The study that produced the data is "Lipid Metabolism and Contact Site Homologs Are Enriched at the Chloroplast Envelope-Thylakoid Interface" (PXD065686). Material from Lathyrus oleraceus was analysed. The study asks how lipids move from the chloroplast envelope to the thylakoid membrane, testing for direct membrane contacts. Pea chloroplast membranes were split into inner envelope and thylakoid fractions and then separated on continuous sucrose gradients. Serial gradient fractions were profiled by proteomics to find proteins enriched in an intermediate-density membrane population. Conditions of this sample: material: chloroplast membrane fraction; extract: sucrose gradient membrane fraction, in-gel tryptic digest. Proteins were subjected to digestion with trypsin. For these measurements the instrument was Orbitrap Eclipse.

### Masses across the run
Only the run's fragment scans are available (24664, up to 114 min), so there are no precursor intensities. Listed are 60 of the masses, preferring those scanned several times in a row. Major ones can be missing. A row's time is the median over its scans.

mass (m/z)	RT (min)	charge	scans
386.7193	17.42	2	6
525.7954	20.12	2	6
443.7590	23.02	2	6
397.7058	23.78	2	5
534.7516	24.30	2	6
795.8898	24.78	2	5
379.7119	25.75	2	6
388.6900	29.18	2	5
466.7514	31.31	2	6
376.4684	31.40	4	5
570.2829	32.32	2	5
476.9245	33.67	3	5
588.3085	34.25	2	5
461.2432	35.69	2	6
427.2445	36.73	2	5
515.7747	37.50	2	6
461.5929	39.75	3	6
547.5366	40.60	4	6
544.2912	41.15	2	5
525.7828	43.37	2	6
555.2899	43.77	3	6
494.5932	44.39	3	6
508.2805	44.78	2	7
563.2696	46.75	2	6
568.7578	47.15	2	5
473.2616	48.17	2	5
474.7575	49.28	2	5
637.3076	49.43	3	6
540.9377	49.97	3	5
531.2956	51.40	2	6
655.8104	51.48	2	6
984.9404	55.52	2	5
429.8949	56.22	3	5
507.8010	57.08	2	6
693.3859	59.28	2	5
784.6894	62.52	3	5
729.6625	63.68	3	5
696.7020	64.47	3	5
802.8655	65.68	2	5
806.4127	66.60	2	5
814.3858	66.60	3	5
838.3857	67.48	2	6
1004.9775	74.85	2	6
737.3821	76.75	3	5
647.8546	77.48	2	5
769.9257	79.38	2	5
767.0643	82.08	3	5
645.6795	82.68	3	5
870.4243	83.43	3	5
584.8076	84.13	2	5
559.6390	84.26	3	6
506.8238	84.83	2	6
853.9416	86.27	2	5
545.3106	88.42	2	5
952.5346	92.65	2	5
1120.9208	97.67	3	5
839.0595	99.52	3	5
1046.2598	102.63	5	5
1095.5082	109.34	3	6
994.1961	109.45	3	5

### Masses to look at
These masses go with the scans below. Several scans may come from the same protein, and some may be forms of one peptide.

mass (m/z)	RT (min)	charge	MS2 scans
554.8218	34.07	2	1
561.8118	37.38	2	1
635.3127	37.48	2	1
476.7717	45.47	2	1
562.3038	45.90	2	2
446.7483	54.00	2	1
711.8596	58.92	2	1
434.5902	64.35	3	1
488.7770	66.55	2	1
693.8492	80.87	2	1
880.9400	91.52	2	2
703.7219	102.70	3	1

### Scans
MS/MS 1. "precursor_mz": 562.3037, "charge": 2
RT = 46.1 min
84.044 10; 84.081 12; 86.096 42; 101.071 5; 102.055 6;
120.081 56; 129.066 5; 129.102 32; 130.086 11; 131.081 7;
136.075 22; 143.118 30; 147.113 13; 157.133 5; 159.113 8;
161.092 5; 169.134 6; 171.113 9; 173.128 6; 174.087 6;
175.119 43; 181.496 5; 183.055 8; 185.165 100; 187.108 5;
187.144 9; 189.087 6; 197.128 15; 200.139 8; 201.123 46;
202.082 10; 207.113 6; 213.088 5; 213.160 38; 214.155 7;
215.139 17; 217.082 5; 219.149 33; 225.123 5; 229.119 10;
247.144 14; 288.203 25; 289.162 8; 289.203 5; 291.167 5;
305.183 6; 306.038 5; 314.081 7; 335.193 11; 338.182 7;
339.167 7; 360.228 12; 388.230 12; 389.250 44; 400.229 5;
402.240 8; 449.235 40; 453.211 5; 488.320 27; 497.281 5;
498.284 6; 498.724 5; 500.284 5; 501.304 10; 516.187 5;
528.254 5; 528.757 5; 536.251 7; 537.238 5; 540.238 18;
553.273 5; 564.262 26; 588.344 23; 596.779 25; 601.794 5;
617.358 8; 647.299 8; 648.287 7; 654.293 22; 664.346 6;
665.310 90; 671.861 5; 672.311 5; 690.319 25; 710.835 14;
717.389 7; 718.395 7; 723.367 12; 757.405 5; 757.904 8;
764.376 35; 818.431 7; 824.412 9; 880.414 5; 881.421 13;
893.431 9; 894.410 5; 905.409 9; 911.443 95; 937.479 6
Fragment matches: {"y1 +K": 147.113, "y3 +ST": 335.193, "y4 +N": 449.235, "y5 +N[Deamidated]": 564.262, "y6 +T": 665.310, "y7 +V": 764.376, "y8 +F": 911.443, "b2 +LV": 213.160, "b3 +F": 360.228, "y1-H2O": 129.102, "y1-NH3": 130.086, "y6-H2O": 647.299, "y6-NH3": 648.287, "y8-H2O": 893.431, "a2": 185.165, "imm. K-NH3": 84.081, "imm. L/I": 86.096, "imm. F": 120.081}
Best candidate: LVFVTN[Deamidated]NSTK
Chance of being right: 90%
Other candidates: LVFVTNN[Deamidated]STK 5%
These differ only in where the modification sits.
From: phosphoglycolate phosphatase (KIW84_033377, A0A9D5B3P2)

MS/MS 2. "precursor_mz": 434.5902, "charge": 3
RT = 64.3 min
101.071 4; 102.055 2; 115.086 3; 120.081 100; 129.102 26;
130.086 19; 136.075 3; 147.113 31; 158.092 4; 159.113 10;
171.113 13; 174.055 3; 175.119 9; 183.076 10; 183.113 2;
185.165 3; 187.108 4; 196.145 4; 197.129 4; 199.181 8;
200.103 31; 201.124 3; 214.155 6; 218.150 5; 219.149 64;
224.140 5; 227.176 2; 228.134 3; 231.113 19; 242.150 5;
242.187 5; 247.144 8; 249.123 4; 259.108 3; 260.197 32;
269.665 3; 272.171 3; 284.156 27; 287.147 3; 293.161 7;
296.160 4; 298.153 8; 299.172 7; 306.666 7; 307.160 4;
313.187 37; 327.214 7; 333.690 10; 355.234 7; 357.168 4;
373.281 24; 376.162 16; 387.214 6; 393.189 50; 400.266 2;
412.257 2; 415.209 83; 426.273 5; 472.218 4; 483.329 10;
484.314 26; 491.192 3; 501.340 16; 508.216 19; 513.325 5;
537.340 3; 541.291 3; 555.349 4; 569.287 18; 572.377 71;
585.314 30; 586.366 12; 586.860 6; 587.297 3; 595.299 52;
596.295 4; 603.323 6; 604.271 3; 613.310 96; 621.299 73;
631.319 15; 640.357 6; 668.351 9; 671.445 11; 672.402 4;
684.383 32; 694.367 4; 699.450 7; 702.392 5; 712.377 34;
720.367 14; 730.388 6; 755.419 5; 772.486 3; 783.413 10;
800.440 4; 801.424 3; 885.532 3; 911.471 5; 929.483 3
Fragment matches: {"y1 +K": 147.113, "y2 +L": 260.197, "y3 +L": 373.281, "y4 +Q": 501.340, "y5 +A": 572.377, "y6 +V": 671.445, "y7 +T": 772.486, "y9++ +RP": 513.325, "y10++ +F": 586.860, "b5": 631.319, "b6 +V": 730.388, "b7 +A": 801.424, "b8 +Q": 929.483, "y1-H2O": 129.102, "y1-NH3": 130.086, "y2-H2O": 242.187, "y4-H2O": 483.329, "y4-NH3": 484.314, "y5-NH3": 555.349, "y8-H2O++": 426.273, "b2-H2O": 259.108, "b3-H2O": 415.209, "b5-H2O": 613.310, "b5-H2O++": 307.160, "b6-H2O": 712.377, "b7-H2O": 783.413, "b8-H2O": 911.471, "a1": 102.055, "a2": 249.123, "a5": 603.323, "a6": 702.392, "int VA": 171.113, "int TV-H2O": 183.113, "int LL-CO": 199.181, "int AQ": 200.103, "int TV": 201.124, "int QL-CO": 214.155, "int LL": 227.176, "int QL": 242.150, "int VAQ": 299.172, "int AQL": 313.187, "int QLL": 355.234, "int VAQL": 412.257, "imm. Q": 101.071, "imm. F": 120.081}
Best candidate: EFRPTVAQLLK
Chance of being right: 99%
Other candidates: none in contention
From: Uncharacterized protein (KIW84_076701, A0A9D4W0K0)

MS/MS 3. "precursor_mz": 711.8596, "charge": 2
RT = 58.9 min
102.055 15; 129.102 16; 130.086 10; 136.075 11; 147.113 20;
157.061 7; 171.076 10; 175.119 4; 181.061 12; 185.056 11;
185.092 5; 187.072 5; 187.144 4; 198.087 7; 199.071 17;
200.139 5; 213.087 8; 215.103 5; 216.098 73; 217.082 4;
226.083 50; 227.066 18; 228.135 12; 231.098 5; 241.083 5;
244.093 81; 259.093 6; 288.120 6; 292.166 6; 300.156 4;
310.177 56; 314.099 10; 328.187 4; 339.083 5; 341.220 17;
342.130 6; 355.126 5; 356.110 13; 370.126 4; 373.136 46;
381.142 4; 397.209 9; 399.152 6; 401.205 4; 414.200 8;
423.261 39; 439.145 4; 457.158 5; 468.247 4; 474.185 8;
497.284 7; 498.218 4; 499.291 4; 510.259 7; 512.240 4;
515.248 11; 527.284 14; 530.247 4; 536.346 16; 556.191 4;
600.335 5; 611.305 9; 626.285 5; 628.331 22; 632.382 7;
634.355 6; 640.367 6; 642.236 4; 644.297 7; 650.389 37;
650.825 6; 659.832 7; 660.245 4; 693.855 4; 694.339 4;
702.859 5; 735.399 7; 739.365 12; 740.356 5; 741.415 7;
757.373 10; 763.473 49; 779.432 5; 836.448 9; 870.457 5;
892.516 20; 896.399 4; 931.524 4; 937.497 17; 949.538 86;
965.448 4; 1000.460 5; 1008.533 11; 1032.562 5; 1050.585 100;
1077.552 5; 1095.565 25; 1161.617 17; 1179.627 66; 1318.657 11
Fragment matches: {"y1 +K": 147.113, "y2 +Y": 310.177, "y3 +I": 423.261, "y4 +I": 536.346, "y5 +N": 650.389, "y6 +I": 763.473, "y7 +E": 892.516, "y8 +G": 949.538, "y9 +T": 1050.585, "y10 +E": 1179.627, "b2 +NE": 244.093, "b3 +E": 373.136, "b4 +T": 474.185, "b6 +GE": 660.245, "b9 +INI": 1000.460, "y1-H2O": 129.102, "y1-NH3": 130.086, "y2-H2O": 292.166, "y8-H2O": 931.524, "y10-H2O": 1161.617, "b2-H2O": 226.083, "b2-NH3": 227.066, "b3-H2O": 355.126, "b3-NH3": 356.110, "b4-NH3": 457.158, "b6-H2O": 642.236, "a2": 216.098, "parent-H2O++": 702.859, "int GE": 187.072, "int IN-CO": 200.139, "int ET-H2O": 213.087, "int IN": 228.135, "int ET": 231.098, "int EE-H2O": 241.083, "int EE": 259.093, "int ETG": 288.120, "int GEI": 300.156, "int INI": 341.220, "int TGEI": 401.205, "int GEIN": 414.200, "imm. E": 102.055, "imm. Y": 136.075}
Best candidate: NEETGEINIIYK
Chance of being right: 99%
Other candidates: none in contention
From: Ribosome-binding factor psrp1 (KIW84_052247, A0A9D4WRL9)

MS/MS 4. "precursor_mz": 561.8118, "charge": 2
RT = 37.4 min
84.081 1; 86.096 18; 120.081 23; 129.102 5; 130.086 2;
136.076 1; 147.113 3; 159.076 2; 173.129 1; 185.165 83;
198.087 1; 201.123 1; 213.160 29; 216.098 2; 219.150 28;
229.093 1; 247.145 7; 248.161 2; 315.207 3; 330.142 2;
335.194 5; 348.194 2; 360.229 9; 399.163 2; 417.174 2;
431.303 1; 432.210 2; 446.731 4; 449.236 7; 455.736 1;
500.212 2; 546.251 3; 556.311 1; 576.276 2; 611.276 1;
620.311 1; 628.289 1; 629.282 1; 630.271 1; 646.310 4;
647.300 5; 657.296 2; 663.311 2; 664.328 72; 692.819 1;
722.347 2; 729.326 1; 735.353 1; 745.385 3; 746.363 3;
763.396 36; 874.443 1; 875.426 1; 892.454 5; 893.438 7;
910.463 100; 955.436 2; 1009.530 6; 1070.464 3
Against scan 1, this peptide measures about 0.98 Da lighter. Recurring here: that scan's b2, b3, y1, y3 and y4. Moved by the same mass: scan 1's y6 to 664.328, y7 to 763.396, y8 to 910.463.
Fragment matches: {"y1 +K": 147.113, "y2 +T": 248.161, "y3 +S": 335.194, "y4 +N": 449.236, "y6 +TN": 664.328, "y7 +V": 763.396, "y8 +F": 910.463, "y8++": 455.736, "y9 +V": 1009.530, "b2 +LV": 213.160, "b3 +F": 360.229, "y1-H2O": 129.102, "y1-NH3": 130.086, "y4-NH3": 432.210, "y5-NH3": 546.251, "y6-H2O": 646.310, "y6-NH3": 647.300, "y7-H2O": 745.385, "y7-NH3": 746.363, "y8-H2O": 892.454, "y8-NH3": 893.438, "y8-H2O++": 446.731, "a2": 185.165, "int VT-CO": 173.129, "int TN-H2O": 198.087, "int VT": 201.123, "int TN": 216.098, "int VF-CO": 219.150, "int NN": 229.093, "int VF": 247.145, "int TNN": 330.142, "int FVT": 348.194, "int TNNS": 417.174, "imm. K-NH3": 84.081, "imm. L/I": 86.096, "imm. F": 120.081}
Best candidate: LVFVTNNSTK
Chance of being right: 99%
Other candidates: none in contention
From: phosphoglycolate phosphatase (KIW84_033377, A0A9D5B3P2)

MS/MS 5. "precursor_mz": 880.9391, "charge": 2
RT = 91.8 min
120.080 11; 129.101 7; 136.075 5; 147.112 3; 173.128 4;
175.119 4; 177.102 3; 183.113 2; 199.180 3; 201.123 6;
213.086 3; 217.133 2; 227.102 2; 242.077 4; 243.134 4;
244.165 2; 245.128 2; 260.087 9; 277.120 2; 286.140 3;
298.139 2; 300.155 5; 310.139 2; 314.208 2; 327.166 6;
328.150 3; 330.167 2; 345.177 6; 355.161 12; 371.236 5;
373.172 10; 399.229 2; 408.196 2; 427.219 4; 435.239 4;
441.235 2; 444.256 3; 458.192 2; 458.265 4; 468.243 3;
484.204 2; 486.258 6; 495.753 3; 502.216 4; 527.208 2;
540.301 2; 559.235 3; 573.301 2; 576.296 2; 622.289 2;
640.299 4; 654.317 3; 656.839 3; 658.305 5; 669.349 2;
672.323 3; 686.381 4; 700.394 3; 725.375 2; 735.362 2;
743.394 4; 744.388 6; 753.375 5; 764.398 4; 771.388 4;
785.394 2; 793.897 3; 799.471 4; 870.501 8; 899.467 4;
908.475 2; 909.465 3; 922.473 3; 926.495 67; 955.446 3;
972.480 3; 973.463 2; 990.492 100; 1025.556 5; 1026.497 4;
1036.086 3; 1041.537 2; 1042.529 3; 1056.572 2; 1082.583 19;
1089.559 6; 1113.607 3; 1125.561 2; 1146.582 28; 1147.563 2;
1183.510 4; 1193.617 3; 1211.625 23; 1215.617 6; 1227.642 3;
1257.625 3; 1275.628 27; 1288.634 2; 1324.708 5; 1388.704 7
Fragment matches: {"y1 +R": 175.119, "y3 +M[Oxidation]L": 435.239, "y6 +TLD": 764.398, "y8 +PE": 990.492, "y8++": 495.753, "y9 +V": 1089.559, "y10 +G": 1146.582, "y11 +E": 1275.628, "y12 +I": 1388.704, "b3 +GDS": 260.087, "b4 +L": 373.172, "b5 +I": 486.258, "b7 +EG": 672.323, "b8 +V": 771.388, "b12": 1211.625, "y8-CH4SO": 926.495, "y8-H2O": 972.480, "y8-NH3": 973.463, "y10-CH4SO": 1082.583, "y11-H2O": 1257.625, "y12-CH4SO": 1324.708, "b3-H2O": 242.077, "b4-H2O": 355.161, "b5-H2O": 468.243, "b7-H2O": 654.317, "b8-H2O": 753.375, "b12-H2O": 1193.617, "a4": 345.177, "a5": 458.265, "a8": 743.394, "int SL-CO": 173.128, "int SL-H2O": 183.113, "int SL": 201.123, "int PE": 227.102, "int IE": 243.134, "int EGV": 286.140, "int IEG": 300.155, "int PET-H2O": 310.139, "int SLI": 314.208, "int PET": 328.150, "int TLD": 330.167, "int VPET": 427.219, "int PETL": 441.235}
Best candidate: GDSLIEGVPETLDM[Oxidation]LR
Chance of being right: 99%
Other candidates: none in contention
From: phosphoglycolate phosphatase (KIW84_033377, A0A9D5B3P2)

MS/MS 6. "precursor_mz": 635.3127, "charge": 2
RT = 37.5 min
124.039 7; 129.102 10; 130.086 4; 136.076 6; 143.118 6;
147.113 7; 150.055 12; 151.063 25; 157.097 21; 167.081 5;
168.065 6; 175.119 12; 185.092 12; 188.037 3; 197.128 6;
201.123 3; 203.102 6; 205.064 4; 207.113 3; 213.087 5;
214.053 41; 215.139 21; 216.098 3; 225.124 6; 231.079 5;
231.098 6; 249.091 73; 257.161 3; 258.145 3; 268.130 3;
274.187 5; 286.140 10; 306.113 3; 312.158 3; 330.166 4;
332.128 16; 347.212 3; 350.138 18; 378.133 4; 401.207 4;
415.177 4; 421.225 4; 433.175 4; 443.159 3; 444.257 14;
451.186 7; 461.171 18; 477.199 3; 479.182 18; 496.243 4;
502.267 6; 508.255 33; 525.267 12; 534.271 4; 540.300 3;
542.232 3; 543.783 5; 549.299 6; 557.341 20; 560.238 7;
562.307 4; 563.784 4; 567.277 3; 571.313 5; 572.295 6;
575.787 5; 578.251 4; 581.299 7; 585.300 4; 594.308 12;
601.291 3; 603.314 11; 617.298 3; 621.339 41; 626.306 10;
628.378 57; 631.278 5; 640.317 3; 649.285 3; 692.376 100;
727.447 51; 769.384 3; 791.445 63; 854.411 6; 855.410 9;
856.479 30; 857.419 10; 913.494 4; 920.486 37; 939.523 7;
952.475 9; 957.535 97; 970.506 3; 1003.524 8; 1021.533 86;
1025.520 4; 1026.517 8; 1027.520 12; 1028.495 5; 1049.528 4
Fragment matches: {"y1 +R": 175.119, "y2 +V": 274.187, "y3 +M[Oxidation]": 421.225, "y4 +S": 508.255, "y5 +L": 621.339, "y6 +A": 692.376, "y7 +V": 791.445, "y8 +E": 920.486, "y9 +T": 1021.533, "b2 +TM[Oxidation]": 249.091, "b3 +T": 350.138, "b4 +E": 479.182, "b5 +V": 578.251, "b6 +A": 649.285, "y2-NH3": 257.161, "y4-CH4SO": 444.257, "y5-CH4SO": 557.341, "y6-CH4SO": 628.378, "y7-CH4SO": 727.447, "y9-CH4SO": 957.535, "y9-H2O": 1003.524, "y9-H2O++": 502.267, "y10-H2O++": 575.787, "b2-CH4SO": 185.092, "b2-H2O": 231.079, "b3-CH4SO": 286.140, "b3-H2O": 332.128, "b4-H2O": 461.171, "b5-H2O": 560.238, "b6-H2O": 631.278, "a4": 451.186, "parent-CH4SO++": 603.314, "parent-H2O++": 626.306, "int LS": 201.123, "int TE-CO": 203.102, "int TE-H2O": 213.087, "int TE": 231.098, "int TEV-H2O": 312.158, "int TEV": 330.166, "int M[Oxidation]TE": 378.133, "int M[Oxidation]TEV": 477.199}
Best candidate: TM[Oxidation]TEVALSM[Oxidation]VR
Chance of being right: 99%
Other candidates: none in contention
From: Uncharacterized protein (KIW84_076701, A0A9D4W0K0)

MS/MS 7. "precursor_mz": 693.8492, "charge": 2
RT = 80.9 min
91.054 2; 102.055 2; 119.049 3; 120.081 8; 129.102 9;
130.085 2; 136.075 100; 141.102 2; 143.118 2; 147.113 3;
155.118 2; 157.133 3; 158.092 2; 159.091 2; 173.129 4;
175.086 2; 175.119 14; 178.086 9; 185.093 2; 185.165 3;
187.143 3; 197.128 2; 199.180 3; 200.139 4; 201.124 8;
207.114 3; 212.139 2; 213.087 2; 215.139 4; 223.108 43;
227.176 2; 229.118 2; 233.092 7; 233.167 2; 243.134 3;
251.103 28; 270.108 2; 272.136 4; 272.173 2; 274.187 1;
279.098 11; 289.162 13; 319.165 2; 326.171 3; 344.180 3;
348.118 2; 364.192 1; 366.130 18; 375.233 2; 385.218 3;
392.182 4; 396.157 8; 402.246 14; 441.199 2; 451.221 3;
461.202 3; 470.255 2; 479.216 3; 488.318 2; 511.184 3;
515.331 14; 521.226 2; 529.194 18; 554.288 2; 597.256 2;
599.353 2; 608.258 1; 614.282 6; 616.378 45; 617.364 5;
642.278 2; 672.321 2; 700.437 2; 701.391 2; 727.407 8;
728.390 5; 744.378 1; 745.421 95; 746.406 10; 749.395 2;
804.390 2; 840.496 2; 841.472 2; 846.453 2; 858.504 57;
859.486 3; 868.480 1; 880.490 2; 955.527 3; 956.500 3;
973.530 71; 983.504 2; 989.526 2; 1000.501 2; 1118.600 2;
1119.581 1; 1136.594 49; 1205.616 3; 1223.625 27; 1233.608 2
Fragment matches: {"y1 +R": 175.119, "y2 +N": 289.162, "y3 +I": 402.246, "y4 +L": 515.331, "y5 +T": 616.378, "y6 +E": 745.421, "y7 +I": 858.504, "y8 +D": 973.530, "y9 +Y": 1136.594, "y10 +S": 1223.625, "b2 +YS": 251.103, "b4 +YD": 529.194, "b5 +I": 642.278, "y1-NH3": 158.092, "y2-NH3": 272.136, "y3-NH3": 385.218, "y5-NH3": 599.353, "y6-H2O": 727.407, "y6-NH3": 728.390, "y7-H2O": 840.496, "y7-NH3": 841.472, "y8-H2O": 955.527, "y8-NH3": 956.500, "y10-H2O": 1205.616, "b2-H2O": 233.092, "b3-H2O": 396.157, "b4-H2O": 511.184, "a2": 223.108, "a5": 614.282, "int TL-CO": 187.143, "int TL-H2O": 197.128, "int LI-CO": 199.180, "int DI-CO": 201.124, "int TL": 215.139, "int LI": 227.176, "int DI": 229.118, "int IE": 243.134, "int YD": 279.098, "int IET-H2O": 326.171, "int IET": 344.180, "int SYD-H2O": 348.118, "int SYD": 366.130, "int YDI": 392.182, "int SYDI": 479.216, "int YDIE": 521.226, "imm. E": 102.055, "imm. Y": 136.075}
Best candidate: YSYDIETLINR
Chance of being right: 99%
Other candidates: none in contention
From: Pentatricopeptide repeat-containing protein (KIW84_041768, A0A9D5APR3)

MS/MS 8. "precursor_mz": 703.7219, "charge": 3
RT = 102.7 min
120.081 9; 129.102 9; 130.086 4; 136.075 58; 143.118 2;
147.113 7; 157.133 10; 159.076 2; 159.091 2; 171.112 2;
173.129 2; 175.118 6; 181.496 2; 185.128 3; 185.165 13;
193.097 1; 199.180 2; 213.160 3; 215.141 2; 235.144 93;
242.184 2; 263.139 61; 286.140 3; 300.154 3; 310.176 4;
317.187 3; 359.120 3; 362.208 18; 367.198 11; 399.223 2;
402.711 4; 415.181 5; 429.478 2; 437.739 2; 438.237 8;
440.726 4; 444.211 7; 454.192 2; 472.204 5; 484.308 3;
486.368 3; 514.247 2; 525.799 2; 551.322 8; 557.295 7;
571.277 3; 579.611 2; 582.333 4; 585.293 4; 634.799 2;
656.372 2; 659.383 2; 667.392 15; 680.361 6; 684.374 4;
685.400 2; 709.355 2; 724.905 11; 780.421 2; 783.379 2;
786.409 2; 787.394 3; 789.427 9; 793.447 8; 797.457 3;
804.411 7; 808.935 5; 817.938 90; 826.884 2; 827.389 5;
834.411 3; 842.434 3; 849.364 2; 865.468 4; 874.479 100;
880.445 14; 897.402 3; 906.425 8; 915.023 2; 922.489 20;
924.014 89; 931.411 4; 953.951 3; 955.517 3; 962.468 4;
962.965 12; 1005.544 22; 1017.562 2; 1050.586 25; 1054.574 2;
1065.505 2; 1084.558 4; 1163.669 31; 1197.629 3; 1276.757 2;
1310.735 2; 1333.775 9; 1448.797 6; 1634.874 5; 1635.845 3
Fragment matches: {"y1 +K": 147.113, "y2 +Y": 310.176, "y3 +G": 367.198, "y4 +A": 438.237, "y5 +L": 551.322, "y6 +E": 680.361, "y7 +L": 793.447, "y8 +E": 922.489, "y9 +K": 1050.586, "y9++": 525.799, "y10 +L": 1163.669, "y10++": 582.333, "y11 +I": 1276.757, "y12 +G": 1333.775, "y12++": 667.392, "y13 +D": 1448.797, "y13++": 724.905, "y14++ +E": 789.427, "y15 +G": 1634.874, "y15++": 817.938, "y16++ +I": 874.479, "y17++ +V": 924.014, "y18++ +Y": 1005.544, "b2 +VY": 263.139, "b3 +V": 362.208, "y1-H2O": 129.102, "y1-NH3": 130.086, "y14-H2O++": 780.421, "y15-H2O++": 808.935, "y16-H2O++": 865.468, "a2": 235.144, "int IG-CO": 143.118, "int LA-CO": 157.133, "int IG": 171.112, "int LA": 185.128, "int VI-CO": 185.165, "int VI": 213.160, "int LK": 242.184, "int DGI": 286.140, "int IGE": 300.154, "int GEDG": 359.120, "int VIGE": 399.223, "int IGED": 415.181, "imm. Y": 136.075}
Best candidate: VYVIGEDGILKELELAGYK
Chance of being right: 99%
Other candidates: none in contention
From: phosphoglycolate phosphatase (KIW84_033377, A0A9D5B3P2)

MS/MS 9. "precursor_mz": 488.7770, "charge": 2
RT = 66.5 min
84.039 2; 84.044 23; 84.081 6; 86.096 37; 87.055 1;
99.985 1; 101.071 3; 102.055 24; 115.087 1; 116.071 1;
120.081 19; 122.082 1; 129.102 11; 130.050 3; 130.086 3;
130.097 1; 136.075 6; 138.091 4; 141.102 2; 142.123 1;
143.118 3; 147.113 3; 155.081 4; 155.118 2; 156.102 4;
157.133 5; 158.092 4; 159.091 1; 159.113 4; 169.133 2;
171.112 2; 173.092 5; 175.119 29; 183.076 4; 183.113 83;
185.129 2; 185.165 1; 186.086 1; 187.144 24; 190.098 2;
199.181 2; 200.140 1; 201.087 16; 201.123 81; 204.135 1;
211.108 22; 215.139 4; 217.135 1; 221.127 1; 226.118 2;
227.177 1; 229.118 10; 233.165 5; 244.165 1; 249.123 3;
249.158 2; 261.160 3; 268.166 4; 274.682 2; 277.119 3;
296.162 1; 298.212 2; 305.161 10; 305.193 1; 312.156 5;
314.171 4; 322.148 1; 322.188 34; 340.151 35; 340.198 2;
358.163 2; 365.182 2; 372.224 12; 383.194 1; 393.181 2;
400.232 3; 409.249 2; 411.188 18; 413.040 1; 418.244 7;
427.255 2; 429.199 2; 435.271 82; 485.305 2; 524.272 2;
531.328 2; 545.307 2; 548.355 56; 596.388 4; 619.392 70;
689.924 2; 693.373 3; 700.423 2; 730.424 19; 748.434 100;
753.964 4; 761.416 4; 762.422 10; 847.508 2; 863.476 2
Fragment matches: {"y1 +R": 175.119, "y2 +F": 322.188, "y3 +L": 435.271, "y4 +I": 548.355, "y4++": 274.682, "y5 +A": 619.392, "y6 +E": 748.434, "y7 +V": 847.508, "b2 +EV": 229.118, "b3 +E": 358.163, "b4 +A": 429.199, "y1-NH3": 158.092, "y2-NH3": 305.161, "y3-NH3": 418.244, "y4-NH3": 531.328, "y6-H2O": 730.424, "b2-H2O": 211.108, "b3-H2O": 340.151, "b4-H2O": 411.188, "b5-H2O": 524.272, "a1": 102.055, "a2": 201.123, "int AI-CO": 157.133, "int EA-CO": 173.092, "int EA-H2O": 183.076, "int AI": 185.129, "int IL-CO": 199.181, "int EA": 201.087, "int IL": 227.177, "int LF-CO": 233.165, "int LF": 261.160, "int EAI-H2O": 296.162, "int AIL": 298.212, "int EAI": 314.171, "int EAIL": 427.255, "imm. E-H2O": 84.044, "imm. L/I": 86.096, "imm. F": 120.081}
Best candidate: EVEAILFR
Chance of being right: 99%
Other candidates: none in contention
From: Pentatricopeptide repeat-containing protein (KIW84_041768, A0A9D5APR3)

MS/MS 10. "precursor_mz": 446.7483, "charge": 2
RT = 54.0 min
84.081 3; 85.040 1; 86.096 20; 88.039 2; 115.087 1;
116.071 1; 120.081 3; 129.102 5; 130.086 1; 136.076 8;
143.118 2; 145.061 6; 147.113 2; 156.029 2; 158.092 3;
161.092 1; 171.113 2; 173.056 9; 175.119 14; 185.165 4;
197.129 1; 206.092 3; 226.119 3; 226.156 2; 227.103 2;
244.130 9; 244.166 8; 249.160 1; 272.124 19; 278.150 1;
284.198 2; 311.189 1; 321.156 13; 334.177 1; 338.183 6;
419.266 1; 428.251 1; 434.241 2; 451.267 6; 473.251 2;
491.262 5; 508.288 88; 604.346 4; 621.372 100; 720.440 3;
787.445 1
Fragment matches: {"y1 +R": 175.119, "y2 +Y": 338.183, "y3 +L": 451.267, "y4 +G": 508.288, "y5 +I": 621.372, "y5++": 311.189, "y6 +V": 720.440, "b2 +DG": 173.056, "b3 +V": 272.124, "y1-NH3": 158.092, "y2-NH3": 321.156, "y3-NH3": 434.241, "y4-NH3": 491.262, "y5-NH3": 604.346, "a1": 88.039, "a2": 145.061, "a3": 244.130, "int IG-CO": 143.118, "int IG": 171.113, "int IGL": 284.198, "int GLY": 334.177, "imm. L/I": 86.096, "imm. Y": 136.076}
Best candidate: DGVIGLYR
Chance of being right: 99%
Other candidates: none in contention
From: Uncharacterized protein (KIW84_076701, A0A9D4W0K0)

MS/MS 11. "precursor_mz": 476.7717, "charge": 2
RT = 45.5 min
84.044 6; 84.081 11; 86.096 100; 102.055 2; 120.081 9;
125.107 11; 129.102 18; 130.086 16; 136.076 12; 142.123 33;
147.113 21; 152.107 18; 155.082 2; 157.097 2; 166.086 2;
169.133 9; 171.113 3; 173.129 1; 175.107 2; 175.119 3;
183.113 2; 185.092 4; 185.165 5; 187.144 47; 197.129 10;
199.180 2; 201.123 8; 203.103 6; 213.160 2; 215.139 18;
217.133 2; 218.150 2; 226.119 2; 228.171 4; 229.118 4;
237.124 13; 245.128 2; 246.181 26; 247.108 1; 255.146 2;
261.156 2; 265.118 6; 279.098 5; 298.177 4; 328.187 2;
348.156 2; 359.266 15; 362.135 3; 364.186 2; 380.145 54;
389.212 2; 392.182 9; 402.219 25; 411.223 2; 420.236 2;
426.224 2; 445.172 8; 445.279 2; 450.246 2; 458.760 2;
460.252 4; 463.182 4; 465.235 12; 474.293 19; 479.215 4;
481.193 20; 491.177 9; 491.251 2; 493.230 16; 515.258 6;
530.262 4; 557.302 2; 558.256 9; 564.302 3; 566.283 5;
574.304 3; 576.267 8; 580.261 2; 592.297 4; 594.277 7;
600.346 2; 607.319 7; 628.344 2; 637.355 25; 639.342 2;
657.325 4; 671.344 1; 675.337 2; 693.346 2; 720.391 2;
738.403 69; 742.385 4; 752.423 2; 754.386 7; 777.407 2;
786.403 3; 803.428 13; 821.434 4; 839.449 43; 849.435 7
Fragment matches: {"y1 +K": 147.113, "y2 +V": 246.181, "y3 +I": 359.266, "y4 +D": 474.293, "y5 +Y": 637.355, "y6 +T": 738.403, "y7 +T": 839.449, "b2 +LT": 215.139, "b5 +TYD": 594.277, "y1-H2O": 129.102, "y1-NH3": 130.086, "y2-H2O": 228.171, "y6-H2O": 720.391, "y7-H2O": 821.434, "y7-H2O++": 411.223, "b2-H2O": 197.129, "b3-H2O": 298.177, "b5-H2O": 576.267, "a2": 187.144, "a5": 566.283, "int TT-CO": 175.107, "int TT-H2O": 185.092, "int IV-CO": 185.165, "int DI-CO": 201.123, "int TT": 203.103, "int IV": 213.160, "int DI": 229.118, "int TY-CO": 237.124, "int TY-H2O": 247.108, "int TY": 265.118, "int YD": 279.098, "int DIV": 328.187, "int TYD-H2O": 362.135, "int TYD": 380.145, "int YDI": 392.182, "int TTYD": 481.193, "int YDIV": 491.251, "int TYDI": 493.230, "imm. K-NH3": 84.081, "imm. L/I": 86.096, "imm. Y": 136.076}
Best candidate: LTTYDIVK
Chance of being right: 99%
Other candidates: none in contention
From: Uncharacterized protein (KIW84_076701, A0A9D4W0K0)

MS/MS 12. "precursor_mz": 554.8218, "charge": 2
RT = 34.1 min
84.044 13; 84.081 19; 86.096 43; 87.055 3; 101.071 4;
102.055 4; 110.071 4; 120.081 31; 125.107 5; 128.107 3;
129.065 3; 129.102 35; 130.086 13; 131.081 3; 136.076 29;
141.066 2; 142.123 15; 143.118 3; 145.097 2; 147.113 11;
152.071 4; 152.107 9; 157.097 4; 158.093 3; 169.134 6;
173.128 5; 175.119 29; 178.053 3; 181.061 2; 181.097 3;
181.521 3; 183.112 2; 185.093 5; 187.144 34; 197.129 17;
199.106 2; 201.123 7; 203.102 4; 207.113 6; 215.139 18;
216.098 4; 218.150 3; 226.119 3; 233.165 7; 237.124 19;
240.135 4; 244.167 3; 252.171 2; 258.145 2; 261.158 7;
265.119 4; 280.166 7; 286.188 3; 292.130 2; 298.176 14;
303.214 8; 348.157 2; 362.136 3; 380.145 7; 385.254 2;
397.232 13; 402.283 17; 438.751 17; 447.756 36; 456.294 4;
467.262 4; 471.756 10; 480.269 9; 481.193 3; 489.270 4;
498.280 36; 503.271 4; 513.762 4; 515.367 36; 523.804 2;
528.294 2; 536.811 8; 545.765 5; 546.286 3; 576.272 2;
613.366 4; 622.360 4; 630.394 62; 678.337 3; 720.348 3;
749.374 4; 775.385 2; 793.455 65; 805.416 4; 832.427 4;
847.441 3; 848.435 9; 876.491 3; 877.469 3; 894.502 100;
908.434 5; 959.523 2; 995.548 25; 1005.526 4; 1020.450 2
Against scan 11, the neutral mass is about 156.10 Da heavier. Recurring here: scan 11's b2. Moved by the same mass: that scan's y1 to 303.214 (y2 here), y2 to 402.283 (y3 here), y3 to 515.367 (y4 here), y4 to 630.394 (y5 here), y5 to 793.455 (y6 here).
Fragment matches: {"y1 +R": 175.119, "y2 +K": 303.214, "y3 +V": 402.283, "y4 +I": 515.367, "y5 +D": 630.394, "y6 +Y": 793.455, "y6++": 397.232, "y7 +T": 894.502, "y7++": 447.756, "y8 +T": 995.548, "y8++": 498.280, "b2 +LT": 215.139, "y1-NH3": 158.093, "y2-NH3": 286.188, "y3-NH3": 385.254, "y5-NH3": 613.366, "y7-H2O": 876.491, "y7-H2O++": 438.751, "y8-H2O++": 489.270, "b2-H2O": 197.129, "b3-H2O": 298.176, "b5-H2O": 576.272, "a2": 187.144, "int TT-H2O": 185.093, "int TT": 203.102, "int TY-CO": 237.124, "int TY": 265.119, "int TYD-H2O": 362.136, "int TYD": 380.145, "int TTYD": 481.193, "imm. K-NH3": 84.081, "imm. L/I": 86.096, "imm. Y": 136.076}
Best candidate: LTTYDIVKR
Chance of being right: 99%
Other candidates: none in contention
From: Uncharacterized protein (KIW84_076701, A0A9D4W0K0)

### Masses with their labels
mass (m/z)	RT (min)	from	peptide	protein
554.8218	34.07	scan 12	LTTYDIVKR	Uncharacterized protein (A0A9D4W0K0)
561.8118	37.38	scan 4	LVFVTNNSTK	phosphoglycolate phosphatase (A0A9D5B3P2)
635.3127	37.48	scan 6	TM[Oxidation]TEVALSM[Oxidation]VR	Uncharacterized protein (A0A9D4W0K0)
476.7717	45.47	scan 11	LTTYDIVK	Uncharacterized protein (A0A9D4W0K0)
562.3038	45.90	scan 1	LVFVTN[Deamidated]NSTK (site uncertain)	phosphoglycolate phosphatase (A0A9D5B3P2)
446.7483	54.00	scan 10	DGVIGLYR	Uncharacterized protein (A0A9D4W0K0)
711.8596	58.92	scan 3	NEETGEINIIYK	Ribosome-binding factor psrp1 (A0A9D4WRL9)
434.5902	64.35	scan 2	EFRPTVAQLLK	Uncharacterized protein (A0A9D4W0K0)
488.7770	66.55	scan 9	EVEAILFR	Pentatricopeptide repeat-containing protein (A0A9D5APR3)
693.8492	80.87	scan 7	YSYDIETLINR	Pentatricopeptide repeat-containing protein (A0A9D5APR3)
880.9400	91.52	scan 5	GDSLIEGVPETLDM[Oxidation]LR	phosphoglycolate phosphatase (A0A9D5B3P2)
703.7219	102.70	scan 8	VYVIGEDGILKELELAGYK	phosphoglycolate phosphatase (A0A9D5B3P2)

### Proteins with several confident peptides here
- Scans 1, 4, 5 and 8: 3 peptides of phosphoglycolate phosphatase (KIW84_033377, A0A9D5B3P2). These scans cover residues 96-111, 117-126 and 169-187 of its 365 residues.
- Scans 2, 6, 10, 11 and 12: 5 peptides of Uncharacterized protein (KIW84_076701, A0A9D4W0K0). These scans cover residues 63-73, 221-231, 324-331 and 348-356 of its 380 residues.
- Scans 7 and 9: 2 peptides of Pentatricopeptide repeat-containing protein (KIW84_041768, A0A9D5APR3). These scans cover residues 69-79 and 507-514 of its 861 residues.